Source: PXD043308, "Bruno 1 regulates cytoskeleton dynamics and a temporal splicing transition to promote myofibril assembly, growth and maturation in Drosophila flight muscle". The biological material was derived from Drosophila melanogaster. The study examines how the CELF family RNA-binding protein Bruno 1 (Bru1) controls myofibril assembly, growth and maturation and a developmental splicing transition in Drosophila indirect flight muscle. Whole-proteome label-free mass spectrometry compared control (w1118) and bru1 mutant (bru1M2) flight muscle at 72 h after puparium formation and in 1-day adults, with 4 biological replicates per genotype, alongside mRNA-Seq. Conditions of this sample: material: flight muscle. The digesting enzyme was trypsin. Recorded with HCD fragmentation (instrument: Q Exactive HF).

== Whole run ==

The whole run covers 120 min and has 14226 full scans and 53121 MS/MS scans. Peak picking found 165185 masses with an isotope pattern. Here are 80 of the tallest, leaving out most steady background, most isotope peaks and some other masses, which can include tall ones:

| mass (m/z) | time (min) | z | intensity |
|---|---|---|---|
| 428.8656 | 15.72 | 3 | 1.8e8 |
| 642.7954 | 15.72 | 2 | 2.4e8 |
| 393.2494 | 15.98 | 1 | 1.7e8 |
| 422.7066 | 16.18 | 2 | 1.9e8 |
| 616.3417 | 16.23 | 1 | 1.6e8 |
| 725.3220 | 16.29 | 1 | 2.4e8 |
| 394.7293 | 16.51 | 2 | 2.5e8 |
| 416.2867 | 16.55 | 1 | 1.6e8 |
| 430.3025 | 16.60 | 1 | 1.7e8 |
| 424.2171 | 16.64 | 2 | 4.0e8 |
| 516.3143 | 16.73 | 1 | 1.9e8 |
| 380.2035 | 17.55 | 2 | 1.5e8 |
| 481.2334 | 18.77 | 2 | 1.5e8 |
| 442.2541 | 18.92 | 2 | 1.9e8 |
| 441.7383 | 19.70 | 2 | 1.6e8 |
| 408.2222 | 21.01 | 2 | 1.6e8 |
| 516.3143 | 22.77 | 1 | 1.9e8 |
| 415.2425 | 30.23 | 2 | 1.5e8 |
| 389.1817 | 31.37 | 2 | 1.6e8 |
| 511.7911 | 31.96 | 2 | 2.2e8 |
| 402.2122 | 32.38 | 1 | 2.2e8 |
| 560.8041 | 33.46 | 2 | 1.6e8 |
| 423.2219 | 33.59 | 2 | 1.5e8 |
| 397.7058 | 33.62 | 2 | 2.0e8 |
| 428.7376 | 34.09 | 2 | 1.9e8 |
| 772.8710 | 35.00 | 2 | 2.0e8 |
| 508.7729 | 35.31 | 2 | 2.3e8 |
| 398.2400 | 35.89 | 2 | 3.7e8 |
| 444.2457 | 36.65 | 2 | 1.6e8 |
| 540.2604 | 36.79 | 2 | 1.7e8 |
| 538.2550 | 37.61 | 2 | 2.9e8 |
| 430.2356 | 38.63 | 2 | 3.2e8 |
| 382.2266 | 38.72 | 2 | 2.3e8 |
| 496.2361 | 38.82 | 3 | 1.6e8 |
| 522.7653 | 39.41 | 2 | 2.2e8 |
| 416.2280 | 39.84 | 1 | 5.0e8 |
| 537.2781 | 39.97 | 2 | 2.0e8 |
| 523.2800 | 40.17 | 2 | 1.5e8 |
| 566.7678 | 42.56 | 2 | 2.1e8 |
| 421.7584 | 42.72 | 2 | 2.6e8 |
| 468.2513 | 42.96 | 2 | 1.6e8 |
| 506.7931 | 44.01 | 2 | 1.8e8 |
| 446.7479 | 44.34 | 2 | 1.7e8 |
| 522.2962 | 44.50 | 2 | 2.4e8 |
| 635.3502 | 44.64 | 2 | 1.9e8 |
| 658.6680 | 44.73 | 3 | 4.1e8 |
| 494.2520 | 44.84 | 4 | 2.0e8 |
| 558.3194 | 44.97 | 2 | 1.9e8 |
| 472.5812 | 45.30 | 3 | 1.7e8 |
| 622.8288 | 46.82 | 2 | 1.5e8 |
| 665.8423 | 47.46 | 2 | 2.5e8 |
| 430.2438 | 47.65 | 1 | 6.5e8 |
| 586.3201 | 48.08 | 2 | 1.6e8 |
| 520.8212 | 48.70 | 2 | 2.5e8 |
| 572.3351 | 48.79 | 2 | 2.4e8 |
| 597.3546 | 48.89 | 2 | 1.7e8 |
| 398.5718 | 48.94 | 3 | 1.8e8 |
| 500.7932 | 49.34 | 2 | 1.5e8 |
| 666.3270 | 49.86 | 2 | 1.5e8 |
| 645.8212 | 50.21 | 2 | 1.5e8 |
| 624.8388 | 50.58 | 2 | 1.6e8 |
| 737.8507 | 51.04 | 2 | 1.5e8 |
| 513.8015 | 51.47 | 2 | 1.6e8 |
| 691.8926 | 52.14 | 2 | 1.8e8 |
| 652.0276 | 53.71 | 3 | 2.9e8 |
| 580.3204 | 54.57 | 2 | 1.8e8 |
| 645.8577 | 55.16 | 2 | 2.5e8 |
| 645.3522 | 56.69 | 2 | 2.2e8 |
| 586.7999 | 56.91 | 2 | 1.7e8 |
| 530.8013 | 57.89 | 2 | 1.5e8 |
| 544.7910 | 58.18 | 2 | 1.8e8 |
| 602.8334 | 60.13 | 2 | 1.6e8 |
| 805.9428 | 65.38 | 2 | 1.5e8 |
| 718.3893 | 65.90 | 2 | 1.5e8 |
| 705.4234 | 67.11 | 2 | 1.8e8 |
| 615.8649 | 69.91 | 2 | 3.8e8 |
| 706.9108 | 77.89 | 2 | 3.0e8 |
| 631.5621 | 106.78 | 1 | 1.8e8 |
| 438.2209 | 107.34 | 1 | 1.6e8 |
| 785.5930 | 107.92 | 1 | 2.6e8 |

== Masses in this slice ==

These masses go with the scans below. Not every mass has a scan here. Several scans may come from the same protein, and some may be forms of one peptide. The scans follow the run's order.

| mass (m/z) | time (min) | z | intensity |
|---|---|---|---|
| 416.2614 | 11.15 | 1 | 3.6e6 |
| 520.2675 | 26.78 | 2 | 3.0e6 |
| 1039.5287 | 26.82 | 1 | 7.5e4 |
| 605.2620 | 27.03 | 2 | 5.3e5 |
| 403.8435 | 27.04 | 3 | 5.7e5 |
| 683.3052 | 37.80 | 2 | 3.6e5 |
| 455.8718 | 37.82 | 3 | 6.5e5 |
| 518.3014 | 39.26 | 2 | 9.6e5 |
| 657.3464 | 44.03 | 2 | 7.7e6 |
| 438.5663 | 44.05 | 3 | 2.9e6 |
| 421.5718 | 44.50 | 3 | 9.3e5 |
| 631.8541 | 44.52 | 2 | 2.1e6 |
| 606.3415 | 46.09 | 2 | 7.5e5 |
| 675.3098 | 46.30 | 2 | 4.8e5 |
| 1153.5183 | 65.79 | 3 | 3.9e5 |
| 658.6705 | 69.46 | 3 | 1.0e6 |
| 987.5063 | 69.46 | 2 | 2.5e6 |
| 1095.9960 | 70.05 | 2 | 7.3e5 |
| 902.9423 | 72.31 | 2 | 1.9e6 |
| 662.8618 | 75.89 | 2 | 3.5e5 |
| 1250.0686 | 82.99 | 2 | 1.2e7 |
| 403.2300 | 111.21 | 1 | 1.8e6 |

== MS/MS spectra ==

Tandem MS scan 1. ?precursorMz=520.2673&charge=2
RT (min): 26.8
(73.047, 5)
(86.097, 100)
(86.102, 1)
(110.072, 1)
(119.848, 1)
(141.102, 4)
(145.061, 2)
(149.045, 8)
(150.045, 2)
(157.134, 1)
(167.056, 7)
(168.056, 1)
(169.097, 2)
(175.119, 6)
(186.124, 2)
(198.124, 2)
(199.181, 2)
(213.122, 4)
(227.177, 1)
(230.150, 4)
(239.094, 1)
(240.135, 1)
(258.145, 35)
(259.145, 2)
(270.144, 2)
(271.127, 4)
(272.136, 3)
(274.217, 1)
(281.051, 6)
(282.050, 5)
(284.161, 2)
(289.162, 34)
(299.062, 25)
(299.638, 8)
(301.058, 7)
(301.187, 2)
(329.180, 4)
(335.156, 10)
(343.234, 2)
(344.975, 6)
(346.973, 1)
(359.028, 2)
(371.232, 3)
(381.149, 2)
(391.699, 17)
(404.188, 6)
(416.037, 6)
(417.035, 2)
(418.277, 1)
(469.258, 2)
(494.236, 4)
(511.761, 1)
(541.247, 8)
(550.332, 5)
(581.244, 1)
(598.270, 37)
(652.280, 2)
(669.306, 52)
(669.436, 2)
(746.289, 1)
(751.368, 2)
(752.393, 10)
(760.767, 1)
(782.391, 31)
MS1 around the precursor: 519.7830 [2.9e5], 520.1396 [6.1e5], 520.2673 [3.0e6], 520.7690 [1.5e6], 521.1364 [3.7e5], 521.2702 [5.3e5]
Interpreted peaks: {"175.119": "y1", "289.162": "y2", "404.188": "y3", "541.247": "y4", "598.270": "y5", "299.638": "y5++", "669.306": "y6", "335.156": "y6++", "782.391": "y7", "391.699": "y7++", "145.061": "b2", "258.145": "b3", "371.232": "b4", "751.368": "b8", "272.136": "y2-NH3", "581.244": "y5-NH3", "652.280": "y6-NH3", "240.135": "b3-H2O", "230.150": "a3", "343.234": "a4", "199.181": "int IL-CO", "227.177": "int IL", "381.149": "int AGHD", "86.097": "immonium L/I", "110.072": "immonium H"}
Proposed sequence: SGILAGHDNR - firm, 99%

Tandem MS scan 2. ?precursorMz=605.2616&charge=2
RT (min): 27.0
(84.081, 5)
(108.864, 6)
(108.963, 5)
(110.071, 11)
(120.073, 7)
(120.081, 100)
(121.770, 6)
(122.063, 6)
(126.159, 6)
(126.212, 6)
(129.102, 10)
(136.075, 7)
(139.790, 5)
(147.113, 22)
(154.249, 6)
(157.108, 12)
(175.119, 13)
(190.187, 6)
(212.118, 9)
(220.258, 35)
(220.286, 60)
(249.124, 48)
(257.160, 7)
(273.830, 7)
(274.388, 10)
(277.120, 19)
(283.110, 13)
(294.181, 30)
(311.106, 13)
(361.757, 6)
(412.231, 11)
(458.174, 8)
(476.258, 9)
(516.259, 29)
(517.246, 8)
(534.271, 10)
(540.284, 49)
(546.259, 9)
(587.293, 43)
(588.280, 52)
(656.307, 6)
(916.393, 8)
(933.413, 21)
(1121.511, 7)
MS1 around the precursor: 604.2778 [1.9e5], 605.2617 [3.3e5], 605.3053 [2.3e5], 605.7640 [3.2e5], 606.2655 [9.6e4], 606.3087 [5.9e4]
Interpreted peaks: {"147.113": "y1", "412.231": "y3", "656.307": "y5", "933.413": "y7", "277.120": "b2", "129.102": "y1-H2O", "257.160": "y2-H2O", "916.393": "y7-NH3", "249.124": "a2", "84.081": "immonium K-NH3", "110.071": "immonium H", "120.081": "immonium F", "136.075": "immonium Y"}
Proposed sequence: FENYDEHQK - good, 95%

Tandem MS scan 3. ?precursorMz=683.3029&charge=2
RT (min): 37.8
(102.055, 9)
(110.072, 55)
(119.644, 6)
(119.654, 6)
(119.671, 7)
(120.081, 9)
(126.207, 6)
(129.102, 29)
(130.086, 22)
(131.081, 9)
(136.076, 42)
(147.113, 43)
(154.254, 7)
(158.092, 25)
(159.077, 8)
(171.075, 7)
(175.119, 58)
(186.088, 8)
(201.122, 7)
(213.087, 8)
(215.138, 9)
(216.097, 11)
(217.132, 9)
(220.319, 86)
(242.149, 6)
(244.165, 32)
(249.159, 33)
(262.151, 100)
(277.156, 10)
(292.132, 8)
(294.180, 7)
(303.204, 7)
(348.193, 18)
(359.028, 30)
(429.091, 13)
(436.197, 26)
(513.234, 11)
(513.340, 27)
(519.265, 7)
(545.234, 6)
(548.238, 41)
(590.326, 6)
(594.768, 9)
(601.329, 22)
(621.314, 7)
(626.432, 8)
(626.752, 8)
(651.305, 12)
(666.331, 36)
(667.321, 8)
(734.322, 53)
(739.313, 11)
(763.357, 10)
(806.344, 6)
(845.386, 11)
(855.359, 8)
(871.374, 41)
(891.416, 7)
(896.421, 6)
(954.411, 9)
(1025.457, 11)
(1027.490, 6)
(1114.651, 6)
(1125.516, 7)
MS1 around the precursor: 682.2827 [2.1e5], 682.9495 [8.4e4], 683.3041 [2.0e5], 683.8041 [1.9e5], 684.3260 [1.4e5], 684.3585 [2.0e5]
Interpreted peaks: {"175.119": "y1", "262.151": "y2", "548.238": "y5", "734.322": "y6", "871.374": "y7", "436.197": "y7++", "545.234": "y9++", "626.752": "y10++", "277.156": "b2", "348.193": "b3", "158.092": "y1-NH3", "1025.457": "y9-CH4SO", "513.234": "y9-CH4SO++", "249.159": "a2", "651.305": "prec-CH4SO++", "110.072": "immonium H", "136.076": "immonium Y"}
Proposed sequence: IYAM(ox)HWGNDSR - firm, 99%

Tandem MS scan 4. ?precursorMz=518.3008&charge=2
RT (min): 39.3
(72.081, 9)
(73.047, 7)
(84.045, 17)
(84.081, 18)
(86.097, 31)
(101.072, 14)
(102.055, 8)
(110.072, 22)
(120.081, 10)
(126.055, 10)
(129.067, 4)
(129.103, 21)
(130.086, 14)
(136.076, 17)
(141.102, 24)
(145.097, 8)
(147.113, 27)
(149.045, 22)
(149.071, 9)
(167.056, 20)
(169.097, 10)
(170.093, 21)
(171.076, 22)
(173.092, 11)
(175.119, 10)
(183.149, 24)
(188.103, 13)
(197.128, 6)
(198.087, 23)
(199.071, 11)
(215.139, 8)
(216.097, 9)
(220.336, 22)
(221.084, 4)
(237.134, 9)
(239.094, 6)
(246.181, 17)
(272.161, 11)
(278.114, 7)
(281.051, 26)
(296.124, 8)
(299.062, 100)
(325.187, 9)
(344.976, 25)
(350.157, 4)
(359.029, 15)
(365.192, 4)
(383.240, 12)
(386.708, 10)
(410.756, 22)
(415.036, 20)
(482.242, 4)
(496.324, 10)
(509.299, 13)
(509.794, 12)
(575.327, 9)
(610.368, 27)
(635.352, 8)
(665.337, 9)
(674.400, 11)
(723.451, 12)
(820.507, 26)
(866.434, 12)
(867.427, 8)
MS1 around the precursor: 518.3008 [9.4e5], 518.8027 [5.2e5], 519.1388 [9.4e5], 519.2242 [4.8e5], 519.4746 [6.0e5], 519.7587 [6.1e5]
Interpreted peaks: {"147.113": "y1", "246.181": "y2", "383.240": "y3", "496.324": "y4", "610.368": "y5", "723.451": "y6", "820.507": "y7", "410.756": "y7++", "216.097": "b2", "129.103": "y1-H2O", "130.086": "y1-NH3", "198.087": "b2-H2O", "199.071": "b2-NH3", "296.124": "b3-NH3", "635.352": "b6-H2O", "386.708": "b7-H2O++", "101.072": "a1", "188.103": "a2", "509.299": "prec-H2O++", "325.187": "int PIN", "365.192": "int NLH", "575.327": "int PINLH", "674.400": "int PINLHV", "72.081": "immonium V", "84.045": "immonium Q-NH3", "84.081": "immonium K-NH3", "86.097": "immonium L/I", "110.072": "immonium H"}
Proposed sequence: QSPINLHVK - firm, 99%

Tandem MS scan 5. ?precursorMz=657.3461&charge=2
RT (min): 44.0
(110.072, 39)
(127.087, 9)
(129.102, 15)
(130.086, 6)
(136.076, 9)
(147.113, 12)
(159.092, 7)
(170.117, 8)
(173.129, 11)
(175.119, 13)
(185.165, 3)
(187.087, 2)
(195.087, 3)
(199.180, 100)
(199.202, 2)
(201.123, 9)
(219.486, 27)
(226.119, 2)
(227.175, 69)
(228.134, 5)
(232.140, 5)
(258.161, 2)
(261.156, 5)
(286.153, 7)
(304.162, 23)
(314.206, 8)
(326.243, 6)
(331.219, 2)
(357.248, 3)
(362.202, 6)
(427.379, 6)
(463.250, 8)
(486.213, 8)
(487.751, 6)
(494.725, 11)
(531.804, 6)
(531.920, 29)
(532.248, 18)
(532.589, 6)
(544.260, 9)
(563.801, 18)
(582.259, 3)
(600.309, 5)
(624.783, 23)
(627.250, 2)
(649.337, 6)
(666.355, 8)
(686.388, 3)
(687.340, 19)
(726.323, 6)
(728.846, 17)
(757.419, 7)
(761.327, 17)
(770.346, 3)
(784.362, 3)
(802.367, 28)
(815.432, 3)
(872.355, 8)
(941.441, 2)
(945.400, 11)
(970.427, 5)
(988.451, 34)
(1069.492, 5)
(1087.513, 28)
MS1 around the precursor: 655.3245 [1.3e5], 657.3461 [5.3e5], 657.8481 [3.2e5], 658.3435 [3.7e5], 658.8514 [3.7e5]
Interpreted peaks: {"147.113": "y1", "261.156": "y2", "362.202": "y3", "463.250": "y4", "600.309": "y5", "687.340": "y6", "802.367": "y7", "988.451": "y8", "494.725": "y8++", "1087.513": "y9", "544.260": "y9++", "227.175": "b2", "326.243": "b3", "129.102": "y1-H2O", "130.086": "y1-NH3", "784.362": "y7-H2O", "970.427": "y8-H2O", "486.213": "y8-NH3++", "199.180": "a2", "258.161": "int VW-CO", "286.153": "int VW", "110.072": "immonium H", "159.092": "immonium W"}
Proposed sequence: LIVWDSHTTNK - firm, 99%

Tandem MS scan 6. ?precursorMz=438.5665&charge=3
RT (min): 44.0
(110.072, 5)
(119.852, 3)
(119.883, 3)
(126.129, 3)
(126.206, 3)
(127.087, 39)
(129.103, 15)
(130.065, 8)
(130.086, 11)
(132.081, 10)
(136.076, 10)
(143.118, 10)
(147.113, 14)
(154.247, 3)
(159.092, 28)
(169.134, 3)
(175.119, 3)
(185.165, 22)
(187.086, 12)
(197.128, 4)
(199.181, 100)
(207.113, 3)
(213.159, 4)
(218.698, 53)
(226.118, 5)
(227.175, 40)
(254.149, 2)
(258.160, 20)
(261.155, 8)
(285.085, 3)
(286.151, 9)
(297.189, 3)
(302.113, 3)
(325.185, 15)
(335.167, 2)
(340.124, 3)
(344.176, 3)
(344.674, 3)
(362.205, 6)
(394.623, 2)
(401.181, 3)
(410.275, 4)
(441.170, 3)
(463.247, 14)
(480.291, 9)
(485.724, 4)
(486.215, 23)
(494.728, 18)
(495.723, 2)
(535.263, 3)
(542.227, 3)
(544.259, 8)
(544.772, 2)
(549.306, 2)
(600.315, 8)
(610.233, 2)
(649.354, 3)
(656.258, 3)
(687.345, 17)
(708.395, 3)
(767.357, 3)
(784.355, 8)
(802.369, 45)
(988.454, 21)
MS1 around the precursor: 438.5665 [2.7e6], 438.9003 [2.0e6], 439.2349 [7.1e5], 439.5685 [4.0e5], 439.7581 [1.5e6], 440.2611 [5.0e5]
Same neutral mass as scan 5, at another charge and at about the same time. The peaks in common include scan 5's y3, y4, y5, y6, y7, y8, y8++ and y9++.
Interpreted peaks: {"147.113": "y1", "261.155": "y2", "362.205": "y3", "463.247": "y4", "600.315": "y5", "687.345": "y6", "344.176": "y6++", "802.369": "y7", "988.454": "y8", "494.728": "y8++", "544.259": "y9++", "227.175": "b2", "129.103": "y1-H2O", "130.086": "y1-NH3", "335.167": "y6-H2O++", "784.355": "y7-H2O", "485.724": "y8-H2O++", "486.215": "y8-NH3++", "535.263": "y9-H2O++", "199.181": "a2", "185.165": "int IV-CO", "213.159": "int IV", "302.113": "int WD", "340.124": "int DSH", "401.181": "int VWD", "441.170": "int DSHT", "110.072": "immonium H", "159.092": "immonium W"}
Proposed sequence: LIVWDSHTTNK - firm, 99%

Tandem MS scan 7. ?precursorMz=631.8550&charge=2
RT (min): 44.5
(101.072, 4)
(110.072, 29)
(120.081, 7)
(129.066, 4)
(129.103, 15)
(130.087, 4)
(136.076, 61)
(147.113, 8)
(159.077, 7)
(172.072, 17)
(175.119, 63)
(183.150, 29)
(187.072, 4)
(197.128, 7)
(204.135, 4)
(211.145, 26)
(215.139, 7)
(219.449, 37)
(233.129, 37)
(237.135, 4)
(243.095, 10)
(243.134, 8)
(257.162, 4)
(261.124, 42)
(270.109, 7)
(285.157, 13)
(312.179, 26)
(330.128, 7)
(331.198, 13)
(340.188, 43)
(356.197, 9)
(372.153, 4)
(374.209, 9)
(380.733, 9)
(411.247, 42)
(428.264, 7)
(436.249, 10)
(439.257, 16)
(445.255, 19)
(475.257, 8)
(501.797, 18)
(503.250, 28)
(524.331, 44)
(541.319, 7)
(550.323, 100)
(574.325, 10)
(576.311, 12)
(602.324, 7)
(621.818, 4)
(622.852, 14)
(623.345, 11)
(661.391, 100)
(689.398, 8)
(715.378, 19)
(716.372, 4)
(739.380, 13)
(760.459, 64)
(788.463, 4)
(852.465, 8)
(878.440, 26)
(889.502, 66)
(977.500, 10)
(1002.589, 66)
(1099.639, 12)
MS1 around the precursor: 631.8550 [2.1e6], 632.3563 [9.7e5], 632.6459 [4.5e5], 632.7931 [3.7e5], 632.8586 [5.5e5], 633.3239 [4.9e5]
Interpreted peaks: {"175.119": "y1", "312.179": "y2", "411.247": "y3", "524.331": "y4", "661.391": "y5", "331.198": "y5++", "760.459": "y6", "380.733": "y6++", "889.502": "y7", "445.255": "y7++", "1002.589": "y8", "501.797": "y8++", "1099.639": "y9", "550.323": "y9++", "261.124": "b2", "374.209": "b3", "503.250": "b4", "602.324": "b5", "739.380": "b6", "852.465": "b7", "436.249": "y7-H2O++", "541.319": "y9-H2O++", "356.197": "b3-H2O", "233.129": "a2", "475.257": "a4", "574.325": "a5", "622.852": "prec-H2O++", "623.345": "prec-NH3++", "183.150": "int PL-CO", "211.145": "int PL", "215.139": "int LE-CO", "237.135": "int VH", "243.134": "int LE", "340.188": "int PLE", "439.257": "int PLEV", "576.311": "int PLEVH", "689.398": "int PLEVHI", "110.072": "immonium H", "136.076": "immonium Y"}
Proposed sequence: YPLEVHIVHR - firm, 99%

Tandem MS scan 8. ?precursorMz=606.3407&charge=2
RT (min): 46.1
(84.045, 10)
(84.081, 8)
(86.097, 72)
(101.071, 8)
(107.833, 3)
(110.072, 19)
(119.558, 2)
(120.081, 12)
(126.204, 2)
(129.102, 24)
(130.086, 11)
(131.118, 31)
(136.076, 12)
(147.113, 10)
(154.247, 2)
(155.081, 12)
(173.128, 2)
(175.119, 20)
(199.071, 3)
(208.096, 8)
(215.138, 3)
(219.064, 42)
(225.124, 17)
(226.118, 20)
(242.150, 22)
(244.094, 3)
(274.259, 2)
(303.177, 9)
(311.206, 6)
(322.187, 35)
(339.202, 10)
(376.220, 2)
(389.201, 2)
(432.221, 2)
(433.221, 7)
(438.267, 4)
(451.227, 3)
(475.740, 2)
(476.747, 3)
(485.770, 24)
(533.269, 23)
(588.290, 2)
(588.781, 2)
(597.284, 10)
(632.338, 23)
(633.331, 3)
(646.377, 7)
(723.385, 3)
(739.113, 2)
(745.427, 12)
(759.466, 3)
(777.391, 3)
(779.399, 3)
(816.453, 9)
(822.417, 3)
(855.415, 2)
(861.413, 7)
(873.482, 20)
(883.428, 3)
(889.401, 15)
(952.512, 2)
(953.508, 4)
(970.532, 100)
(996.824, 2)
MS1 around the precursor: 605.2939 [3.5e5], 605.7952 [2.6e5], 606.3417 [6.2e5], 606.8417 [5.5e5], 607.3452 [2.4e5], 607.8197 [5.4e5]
Interpreted peaks: {"175.119": "y1", "303.177": "y3", "432.221": "y4", "533.269": "y5", "632.338": "y6", "745.427": "y7", "816.453": "y8", "873.482": "y9", "970.532": "y10", "485.770": "y10++", "242.150": "b2", "339.202": "b3", "952.512": "y10-H2O", "953.508": "y10-NH3", "225.124": "b2-NH3", "311.206": "a3", "155.081": "int PG", "226.118": "int QP", "84.045": "immonium E-H2O", "86.097": "immonium L/I", "101.071": "immonium Q"}
Proposed sequence: LQPGALVTEGAR - firm, 99%

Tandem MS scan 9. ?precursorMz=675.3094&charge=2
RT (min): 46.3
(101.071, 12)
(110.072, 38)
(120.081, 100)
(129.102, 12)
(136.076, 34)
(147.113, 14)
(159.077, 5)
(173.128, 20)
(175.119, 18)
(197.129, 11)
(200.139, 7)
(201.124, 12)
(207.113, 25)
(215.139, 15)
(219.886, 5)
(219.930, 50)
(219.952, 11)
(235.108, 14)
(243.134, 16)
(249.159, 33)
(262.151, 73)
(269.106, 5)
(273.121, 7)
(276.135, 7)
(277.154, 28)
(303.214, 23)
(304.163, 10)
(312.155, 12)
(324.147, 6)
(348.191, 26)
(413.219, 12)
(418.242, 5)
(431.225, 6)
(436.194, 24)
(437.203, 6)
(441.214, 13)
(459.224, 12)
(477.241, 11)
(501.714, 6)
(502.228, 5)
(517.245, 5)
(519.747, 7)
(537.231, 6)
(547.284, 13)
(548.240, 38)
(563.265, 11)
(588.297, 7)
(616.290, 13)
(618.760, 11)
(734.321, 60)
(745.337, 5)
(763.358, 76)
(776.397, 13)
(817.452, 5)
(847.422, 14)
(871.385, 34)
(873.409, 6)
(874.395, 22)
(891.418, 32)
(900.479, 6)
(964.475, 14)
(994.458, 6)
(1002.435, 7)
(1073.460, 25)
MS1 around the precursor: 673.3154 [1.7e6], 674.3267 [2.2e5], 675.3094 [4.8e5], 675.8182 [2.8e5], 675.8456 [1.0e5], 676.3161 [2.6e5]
Against scan 3, the neutral mass is about 15.99 Da lighter. The peaks in common include that scan's b2, b3, y1, y2, y5, y6, y7 and y7++. Moved by the same mass, divided by the ion's charge: that scan's y9++ to 537.231, y10++ to 618.760.
Interpreted peaks: {"175.119": "y1", "262.151": "y2", "548.240": "y5", "734.321": "y6", "871.385": "y7", "436.194": "y7++", "501.714": "y8++", "1073.460": "y9", "537.231": "y9++", "618.760": "y10++", "277.154": "b2", "348.191": "b3", "616.290": "b5", "249.159": "a2", "588.297": "a5", "207.113": "int YA-CO", "235.108": "int YA", "269.106": "int MH", "324.147": "int HW", "110.072": "immonium H", "136.076": "immonium Y"}
Proposed sequence: IYAMHWGNDSR - firm, 99%

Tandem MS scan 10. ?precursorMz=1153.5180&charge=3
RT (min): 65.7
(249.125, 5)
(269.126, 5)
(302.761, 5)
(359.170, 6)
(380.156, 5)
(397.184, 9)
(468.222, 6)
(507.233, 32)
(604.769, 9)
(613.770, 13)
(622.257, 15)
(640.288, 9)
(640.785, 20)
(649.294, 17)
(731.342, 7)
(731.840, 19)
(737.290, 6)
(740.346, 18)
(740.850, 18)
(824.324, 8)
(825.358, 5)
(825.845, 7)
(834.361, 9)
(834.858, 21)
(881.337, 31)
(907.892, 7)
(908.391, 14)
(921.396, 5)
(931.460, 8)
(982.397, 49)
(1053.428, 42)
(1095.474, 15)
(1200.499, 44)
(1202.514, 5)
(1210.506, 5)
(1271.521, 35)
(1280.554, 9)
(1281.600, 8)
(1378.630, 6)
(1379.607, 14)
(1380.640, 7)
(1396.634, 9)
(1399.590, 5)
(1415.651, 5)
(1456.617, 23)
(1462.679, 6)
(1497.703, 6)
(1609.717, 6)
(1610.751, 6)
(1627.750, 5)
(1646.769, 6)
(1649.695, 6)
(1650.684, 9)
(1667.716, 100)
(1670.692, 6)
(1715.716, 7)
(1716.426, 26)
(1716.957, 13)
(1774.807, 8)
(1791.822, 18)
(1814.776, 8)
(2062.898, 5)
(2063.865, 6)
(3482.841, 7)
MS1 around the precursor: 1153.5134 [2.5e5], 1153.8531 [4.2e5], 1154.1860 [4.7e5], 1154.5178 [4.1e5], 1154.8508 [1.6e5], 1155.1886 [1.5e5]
Interpreted peaks: {"507.233": "y4", "622.257": "y5", "737.290": "y6", "824.324": "y7", "881.337": "y8", "982.397": "y9", "1053.428": "y10", "1200.499": "y11", "1271.521": "y12", "1399.590": "y13", "1456.617": "y14", "1667.716": "y16", "834.361": "y16++", "1814.776": "y17", "907.892": "y17++", "2062.898": "y19", "613.770": "b11++", "649.294": "b12++", "1396.634": "b13", "1497.703": "b14", "1791.822": "b16", "1649.695": "y16-H2O", "1650.684": "y16-NH3", "825.358": "y16-H2O++", "825.845": "y16-NH3++", "359.170": "b3-H2O", "1095.474": "b10-NH3", "604.769": "b11-H2O++", "1280.554": "b12-NH3", "640.288": "b12-H2O++", "640.785": "b12-NH3++", "1378.630": "b13-H2O", "1379.607": "b13-NH3", "740.346": "b14-H2O++", "740.850": "b14-NH3++", "1627.750": "b15-NH3", "1774.807": "b16-NH3", "249.125": "int TF", "269.126": "int PNG", "397.184": "int PNGQ", "468.222": "int PNGQA", "908.391": "y17++ isotope"}
Proposed sequence: QTFPGHESDINAVTFFPNGQAFATGSDDATC(cam)R - firm, 99%

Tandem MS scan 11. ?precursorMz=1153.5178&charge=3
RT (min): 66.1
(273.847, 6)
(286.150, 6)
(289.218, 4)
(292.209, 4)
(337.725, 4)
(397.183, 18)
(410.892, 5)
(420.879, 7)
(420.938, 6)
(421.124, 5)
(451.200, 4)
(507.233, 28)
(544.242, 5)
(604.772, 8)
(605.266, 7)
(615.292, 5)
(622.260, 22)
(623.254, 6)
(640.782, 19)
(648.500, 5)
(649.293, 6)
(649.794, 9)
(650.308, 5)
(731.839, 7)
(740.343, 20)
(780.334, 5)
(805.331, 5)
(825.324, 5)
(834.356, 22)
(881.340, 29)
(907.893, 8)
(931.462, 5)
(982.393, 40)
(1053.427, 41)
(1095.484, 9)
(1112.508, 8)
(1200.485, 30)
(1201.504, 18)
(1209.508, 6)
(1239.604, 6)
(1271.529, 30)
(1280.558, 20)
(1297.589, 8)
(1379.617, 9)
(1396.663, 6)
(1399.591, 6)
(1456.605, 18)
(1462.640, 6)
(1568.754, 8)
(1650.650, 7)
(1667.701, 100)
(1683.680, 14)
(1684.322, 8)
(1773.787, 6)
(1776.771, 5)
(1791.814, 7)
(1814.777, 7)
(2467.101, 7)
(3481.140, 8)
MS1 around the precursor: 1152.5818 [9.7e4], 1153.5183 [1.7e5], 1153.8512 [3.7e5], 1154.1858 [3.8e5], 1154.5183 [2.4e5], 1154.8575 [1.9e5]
Same precursor as scan 10 and at about the same time. Shared peaks include scan 10's y11, y12, y13, y14, y16, y16++, y17 and y17++.
Interpreted peaks: {"507.233": "y4", "622.260": "y5", "881.340": "y8", "982.393": "y9", "1053.427": "y10", "1200.485": "y11", "1271.529": "y12", "1399.591": "y13", "1456.605": "y14", "1667.701": "y16", "834.356": "y16++", "1814.777": "y17", "907.893": "y17++", "1112.508": "b10", "1297.589": "b12", "649.293": "b12++", "1396.663": "b13", "1791.814": "b16", "650.308": "b6-H2O", "780.334": "b7-NH3", "1095.484": "b10-NH3", "1209.508": "b11-NH3", "604.772": "b11-H2O++", "605.266": "b11-NH3++", "1280.558": "b12-NH3", "640.782": "b12-NH3++", "1379.617": "b13-NH3", "740.343": "b14-H2O++", "397.183": "int PNGQ", "615.292": "int PNGQAF", "649.794": "b12++ isotope"}
Proposed sequence: QTFPGHESDINAVTFFPNGQAFATGSDDATC(cam)R - good, 90%

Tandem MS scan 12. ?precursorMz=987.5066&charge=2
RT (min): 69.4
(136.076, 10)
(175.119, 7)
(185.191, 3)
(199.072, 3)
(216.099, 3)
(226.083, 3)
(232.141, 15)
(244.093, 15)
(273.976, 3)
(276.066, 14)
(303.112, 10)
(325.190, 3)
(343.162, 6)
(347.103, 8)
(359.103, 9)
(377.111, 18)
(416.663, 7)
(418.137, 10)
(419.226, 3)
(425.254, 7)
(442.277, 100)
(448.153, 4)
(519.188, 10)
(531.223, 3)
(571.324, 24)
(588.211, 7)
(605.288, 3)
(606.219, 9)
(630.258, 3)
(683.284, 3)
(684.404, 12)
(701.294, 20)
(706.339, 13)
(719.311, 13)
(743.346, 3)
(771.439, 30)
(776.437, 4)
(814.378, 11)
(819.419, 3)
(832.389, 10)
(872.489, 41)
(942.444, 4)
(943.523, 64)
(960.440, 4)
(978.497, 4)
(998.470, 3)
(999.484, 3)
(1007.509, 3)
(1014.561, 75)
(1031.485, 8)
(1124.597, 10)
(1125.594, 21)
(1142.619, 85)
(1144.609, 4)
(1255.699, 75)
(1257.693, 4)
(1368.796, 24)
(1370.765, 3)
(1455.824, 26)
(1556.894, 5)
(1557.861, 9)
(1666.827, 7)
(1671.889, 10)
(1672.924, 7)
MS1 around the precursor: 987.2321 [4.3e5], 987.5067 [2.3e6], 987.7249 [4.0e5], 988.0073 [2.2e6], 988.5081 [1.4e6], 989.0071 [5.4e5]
Interpreted peaks: {"175.119": "y1", "232.141": "y2", "442.277": "y4", "571.324": "y5", "684.404": "y6", "771.439": "y7", "872.489": "y8", "943.523": "y9", "1014.561": "y10", "1142.619": "y11", "1255.699": "y12", "1368.796": "y13", "1455.824": "y14", "1671.889": "y16", "303.112": "b3", "418.137": "b4", "519.188": "b5", "606.219": "b6", "719.311": "b7", "832.389": "b8", "960.440": "b9", "1031.485": "b10", "425.254": "y4-NH3", "1124.597": "y11-H2O", "1125.594": "y11-NH3", "588.211": "b6-H2O", "701.294": "b7-H2O", "814.378": "b8-H2O", "942.444": "b9-H2O", "978.497": "prec-H2O++", "276.066": "int C(cam)D", "347.103": "int AC(cam)D", "359.103": "int C(cam)DT-H2O", "377.111": "int C(cam)DT", "448.153": "int AC(cam)DT"}
Proposed sequence: AAC(cam)DTSLLQAATSLEPIGR - firm, 99%

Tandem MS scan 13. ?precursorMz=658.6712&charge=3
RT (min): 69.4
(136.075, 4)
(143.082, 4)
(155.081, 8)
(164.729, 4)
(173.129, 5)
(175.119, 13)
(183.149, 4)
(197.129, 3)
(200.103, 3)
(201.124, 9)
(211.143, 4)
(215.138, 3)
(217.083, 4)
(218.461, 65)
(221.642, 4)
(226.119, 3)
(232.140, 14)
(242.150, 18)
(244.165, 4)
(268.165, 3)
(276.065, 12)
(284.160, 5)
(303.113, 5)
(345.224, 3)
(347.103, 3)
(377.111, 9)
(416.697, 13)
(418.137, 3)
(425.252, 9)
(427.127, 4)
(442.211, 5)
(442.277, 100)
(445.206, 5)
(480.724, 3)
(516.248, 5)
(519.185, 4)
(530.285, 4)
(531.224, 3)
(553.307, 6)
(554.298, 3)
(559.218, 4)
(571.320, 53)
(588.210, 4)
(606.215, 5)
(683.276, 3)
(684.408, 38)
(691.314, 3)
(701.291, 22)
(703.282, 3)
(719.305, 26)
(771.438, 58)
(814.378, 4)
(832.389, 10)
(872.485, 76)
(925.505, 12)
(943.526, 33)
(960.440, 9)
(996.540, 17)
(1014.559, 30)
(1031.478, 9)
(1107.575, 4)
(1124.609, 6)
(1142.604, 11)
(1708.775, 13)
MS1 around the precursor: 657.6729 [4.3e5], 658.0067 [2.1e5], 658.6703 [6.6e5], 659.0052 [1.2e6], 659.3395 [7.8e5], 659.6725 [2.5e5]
Same neutral mass as scan 12, in a different charge state and at about the same time. The peaks in common include that scan's y4, y5, y6, y7, y8, y9, y10 and y11.
Interpreted peaks: {"175.119": "y1", "232.140": "y2", "345.224": "y3", "442.277": "y4", "221.642": "y4++", "571.320": "y5", "684.408": "y6", "771.438": "y7", "872.485": "y8", "943.526": "y9", "1014.559": "y10", "1142.604": "y11", "143.082": "b2", "303.113": "b3", "418.137": "b4", "519.185": "b5", "606.215": "b6", "719.305": "b7", "832.389": "b8", "960.440": "b9", "1031.478": "b10", "425.252": "y4-NH3", "553.307": "y5-H2O", "554.298": "y5-NH3", "925.505": "y9-H2O", "996.540": "y10-H2O", "1124.609": "y11-H2O", "588.210": "b6-H2O", "701.291": "b7-H2O", "814.378": "b8-H2O", "173.129": "int SL-CO", "183.149": "int PI-CO", "200.103": "int QA", "201.124": "int SL", "211.143": "int PI", "217.083": "int DT", "242.150": "int LQ", "268.165": "int PIG", "276.065": "int C(cam)D", "347.103": "int AC(cam)D", "377.111": "int C(cam)DT"}
Proposed sequence: AAC(cam)DTSLLQAATSLEPIGR - firm, 99%

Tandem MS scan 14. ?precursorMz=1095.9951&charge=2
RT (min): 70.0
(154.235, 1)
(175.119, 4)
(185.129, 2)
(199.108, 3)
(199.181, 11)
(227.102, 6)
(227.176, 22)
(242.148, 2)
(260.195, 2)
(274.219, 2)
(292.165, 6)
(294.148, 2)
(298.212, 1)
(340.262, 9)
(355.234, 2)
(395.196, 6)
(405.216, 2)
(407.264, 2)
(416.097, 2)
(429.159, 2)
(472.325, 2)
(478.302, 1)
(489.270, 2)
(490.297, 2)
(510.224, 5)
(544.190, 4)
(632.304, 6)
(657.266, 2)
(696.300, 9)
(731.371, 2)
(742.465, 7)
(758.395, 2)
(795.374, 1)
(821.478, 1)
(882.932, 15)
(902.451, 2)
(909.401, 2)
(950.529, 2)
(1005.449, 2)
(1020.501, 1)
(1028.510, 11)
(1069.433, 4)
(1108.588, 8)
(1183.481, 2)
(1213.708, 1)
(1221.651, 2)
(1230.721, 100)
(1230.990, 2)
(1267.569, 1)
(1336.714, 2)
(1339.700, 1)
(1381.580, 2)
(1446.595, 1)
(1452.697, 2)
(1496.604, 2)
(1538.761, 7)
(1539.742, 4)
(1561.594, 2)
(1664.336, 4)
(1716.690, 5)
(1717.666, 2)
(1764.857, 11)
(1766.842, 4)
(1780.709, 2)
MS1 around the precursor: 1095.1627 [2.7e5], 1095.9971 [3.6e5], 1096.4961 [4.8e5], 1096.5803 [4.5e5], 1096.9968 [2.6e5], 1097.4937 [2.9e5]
Interpreted peaks: {"294.148": "y2", "395.196": "y3", "510.224": "y4", "696.300": "y5", "795.374": "y6", "909.401": "y7", "1069.433": "y8", "1183.481": "y9", "1780.709": "y14", "227.176": "b2", "340.262": "b3", "632.304": "y5-CH4SO", "731.371": "y6-CH4SO", "1005.449": "y8-CH4SO", "657.266": "y10-NH3++", "1381.580": "y11-CH4SO", "1496.604": "y12-CH4SO", "1716.690": "y14-CH4SO", "199.181": "a2", "242.148": "int LAG", "298.212": "int LLA", "355.234": "int LLAG", "405.216": "int LAGY"}
Proposed sequence: LLLAGYDDFNC(cam)NVWDTM(ox)K - firm, 99%

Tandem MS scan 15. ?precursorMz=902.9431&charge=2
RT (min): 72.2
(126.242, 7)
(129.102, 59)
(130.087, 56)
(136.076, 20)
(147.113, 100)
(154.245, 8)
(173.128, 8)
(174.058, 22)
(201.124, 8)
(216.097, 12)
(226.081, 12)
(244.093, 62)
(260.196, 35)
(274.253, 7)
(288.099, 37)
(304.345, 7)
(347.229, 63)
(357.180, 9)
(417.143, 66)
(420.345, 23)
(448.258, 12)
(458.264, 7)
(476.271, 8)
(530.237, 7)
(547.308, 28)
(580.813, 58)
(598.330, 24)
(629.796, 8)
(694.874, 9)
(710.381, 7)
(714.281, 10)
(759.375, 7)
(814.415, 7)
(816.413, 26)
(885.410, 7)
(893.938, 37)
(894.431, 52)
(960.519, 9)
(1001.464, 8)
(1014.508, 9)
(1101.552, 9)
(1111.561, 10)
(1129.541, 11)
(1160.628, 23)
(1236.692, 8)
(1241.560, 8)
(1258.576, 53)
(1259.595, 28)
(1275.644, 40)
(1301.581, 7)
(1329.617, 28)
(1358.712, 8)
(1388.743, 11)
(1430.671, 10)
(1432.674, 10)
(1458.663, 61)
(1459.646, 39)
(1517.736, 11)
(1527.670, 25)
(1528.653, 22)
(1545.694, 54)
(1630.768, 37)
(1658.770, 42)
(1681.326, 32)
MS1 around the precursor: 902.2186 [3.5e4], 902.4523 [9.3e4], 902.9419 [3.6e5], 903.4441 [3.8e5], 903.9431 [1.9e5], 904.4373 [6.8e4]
Interpreted peaks: {"147.113": "y1", "260.196": "y2", "347.229": "y3", "476.271": "y4", "547.308": "y5", "960.519": "y8", "1160.628": "y10", "580.813": "y10++", "1275.644": "y11", "1388.743": "y12", "694.874": "y12++", "816.413": "y14++", "174.058": "b1", "288.099": "b2", "417.143": "b3", "530.237": "b4", "1001.464": "b8", "1129.541": "b9", "1258.576": "b10", "629.796": "b10++", "1329.617": "b11", "1458.663": "b12", "1545.694": "b13", "1658.770": "b14", "129.102": "y1-H2O", "130.087": "y1-NH3", "458.264": "y4-H2O", "714.281": "b6-H2O", "1241.560": "b10-NH3", "1527.670": "b13-H2O", "1528.653": "b13-NH3", "1630.768": "a14", "893.938": "prec-H2O++", "894.431": "prec-NH3++", "173.128": "int SL-CO", "201.124": "int SL", "216.097": "int NE-CO", "226.081": "int NE-H2O", "244.093": "int NE", "357.180": "int NEL"}
Proposed sequence: (ac)-MNELDSLRQEAESLK - firm, 99%

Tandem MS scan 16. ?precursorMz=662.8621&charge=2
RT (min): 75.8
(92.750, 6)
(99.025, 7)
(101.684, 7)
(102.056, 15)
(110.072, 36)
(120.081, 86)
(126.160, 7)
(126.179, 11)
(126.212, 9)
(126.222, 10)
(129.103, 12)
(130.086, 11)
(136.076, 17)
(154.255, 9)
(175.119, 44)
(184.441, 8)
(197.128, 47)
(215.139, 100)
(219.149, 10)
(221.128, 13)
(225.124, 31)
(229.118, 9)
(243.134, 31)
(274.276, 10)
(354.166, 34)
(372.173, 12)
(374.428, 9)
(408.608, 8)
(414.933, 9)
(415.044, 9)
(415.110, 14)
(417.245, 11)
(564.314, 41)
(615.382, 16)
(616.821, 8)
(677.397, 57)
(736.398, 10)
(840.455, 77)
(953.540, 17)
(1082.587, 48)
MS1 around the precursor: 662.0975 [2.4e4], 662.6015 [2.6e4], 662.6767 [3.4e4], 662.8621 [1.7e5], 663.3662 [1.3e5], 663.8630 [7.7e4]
Interpreted peaks: {"175.119": "y1", "417.245": "y3", "564.314": "y4", "840.455": "y6", "953.540": "y7", "1082.587": "y8", "243.134": "b2", "372.173": "b3", "225.124": "b2-H2O", "354.166": "b3-H2O", "102.056": "a1", "215.139": "a2", "120.081": "immonium F", "136.076": "immonium Y"}
Proposed sequence: EIELLYFLER - good, 90%; EIELYLFLER - speculative, 10%

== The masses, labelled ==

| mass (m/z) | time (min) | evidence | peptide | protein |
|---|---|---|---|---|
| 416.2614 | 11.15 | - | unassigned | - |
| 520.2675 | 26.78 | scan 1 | SGILAGHDNR | Gbeta13F |
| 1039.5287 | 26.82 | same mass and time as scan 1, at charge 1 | SGILAGHDNR | Gbeta13F |
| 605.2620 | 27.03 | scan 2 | FENYDEHQK | CAH7 |
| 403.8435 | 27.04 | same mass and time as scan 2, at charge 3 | FENYDEHQK | CAH7 |
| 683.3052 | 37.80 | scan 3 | IYAM(ox)HWGNDSR | Gbeta13F |
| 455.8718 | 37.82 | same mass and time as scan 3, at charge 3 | IYAM(ox)HWGNDSR | Gbeta13F |
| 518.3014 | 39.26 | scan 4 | QSPINLHVK | CAH7 |
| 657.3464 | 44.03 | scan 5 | LIVWDSHTTNK | Gbeta13F |
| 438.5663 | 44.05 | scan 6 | LIVWDSHTTNK | Gbeta13F |
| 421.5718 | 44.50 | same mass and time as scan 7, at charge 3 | YPLEVHIVHR | CAH7 |
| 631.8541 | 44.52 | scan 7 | YPLEVHIVHR | CAH7 |
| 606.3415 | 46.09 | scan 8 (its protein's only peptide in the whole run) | LQPGALVTEGAR | CG7860 (rests on one peptide) |
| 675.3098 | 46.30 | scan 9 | IYAMHWGNDSR | Gbeta13F |
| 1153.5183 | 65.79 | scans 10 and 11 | QTFPGHESDINAVTFFPNGQAFATGSDDATC(cam)R | Gbeta13F |
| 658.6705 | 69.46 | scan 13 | AAC(cam)DTSLLQAATSLEPIGR | Gbeta13F |
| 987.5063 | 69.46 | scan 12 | AAC(cam)DTSLLQAATSLEPIGR | Gbeta13F |
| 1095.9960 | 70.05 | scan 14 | LLLAGYDDFNC(cam)NVWDTM(ox)K | Gbeta13F |
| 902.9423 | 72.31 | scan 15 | (ac)-MNELDSLRQEAESLK | Gbeta13F |
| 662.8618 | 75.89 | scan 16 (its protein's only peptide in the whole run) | EIELLYFLER | stj (rests on one peptide) |
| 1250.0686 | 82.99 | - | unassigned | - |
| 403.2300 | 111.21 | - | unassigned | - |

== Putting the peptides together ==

- Scans 1, 3, 5, 6, 9, 10, 11, 12, 13, 14 and 15: 7 peptides of Guanine nucleotide-binding protein subunit beta-1 (Gbeta13F, P26308). These scans cover residues 1-15, 24-42, 58-68, 79-89, 220-251, 284-301 and 305-314 of its 340 residues.
- Scans 2, 4 and 7: 3 peptides of Carbonic anhydrase (CAH7, Q9VH26). These scans cover residues 48-56, 68-76 and 127-136 of its 304 residues.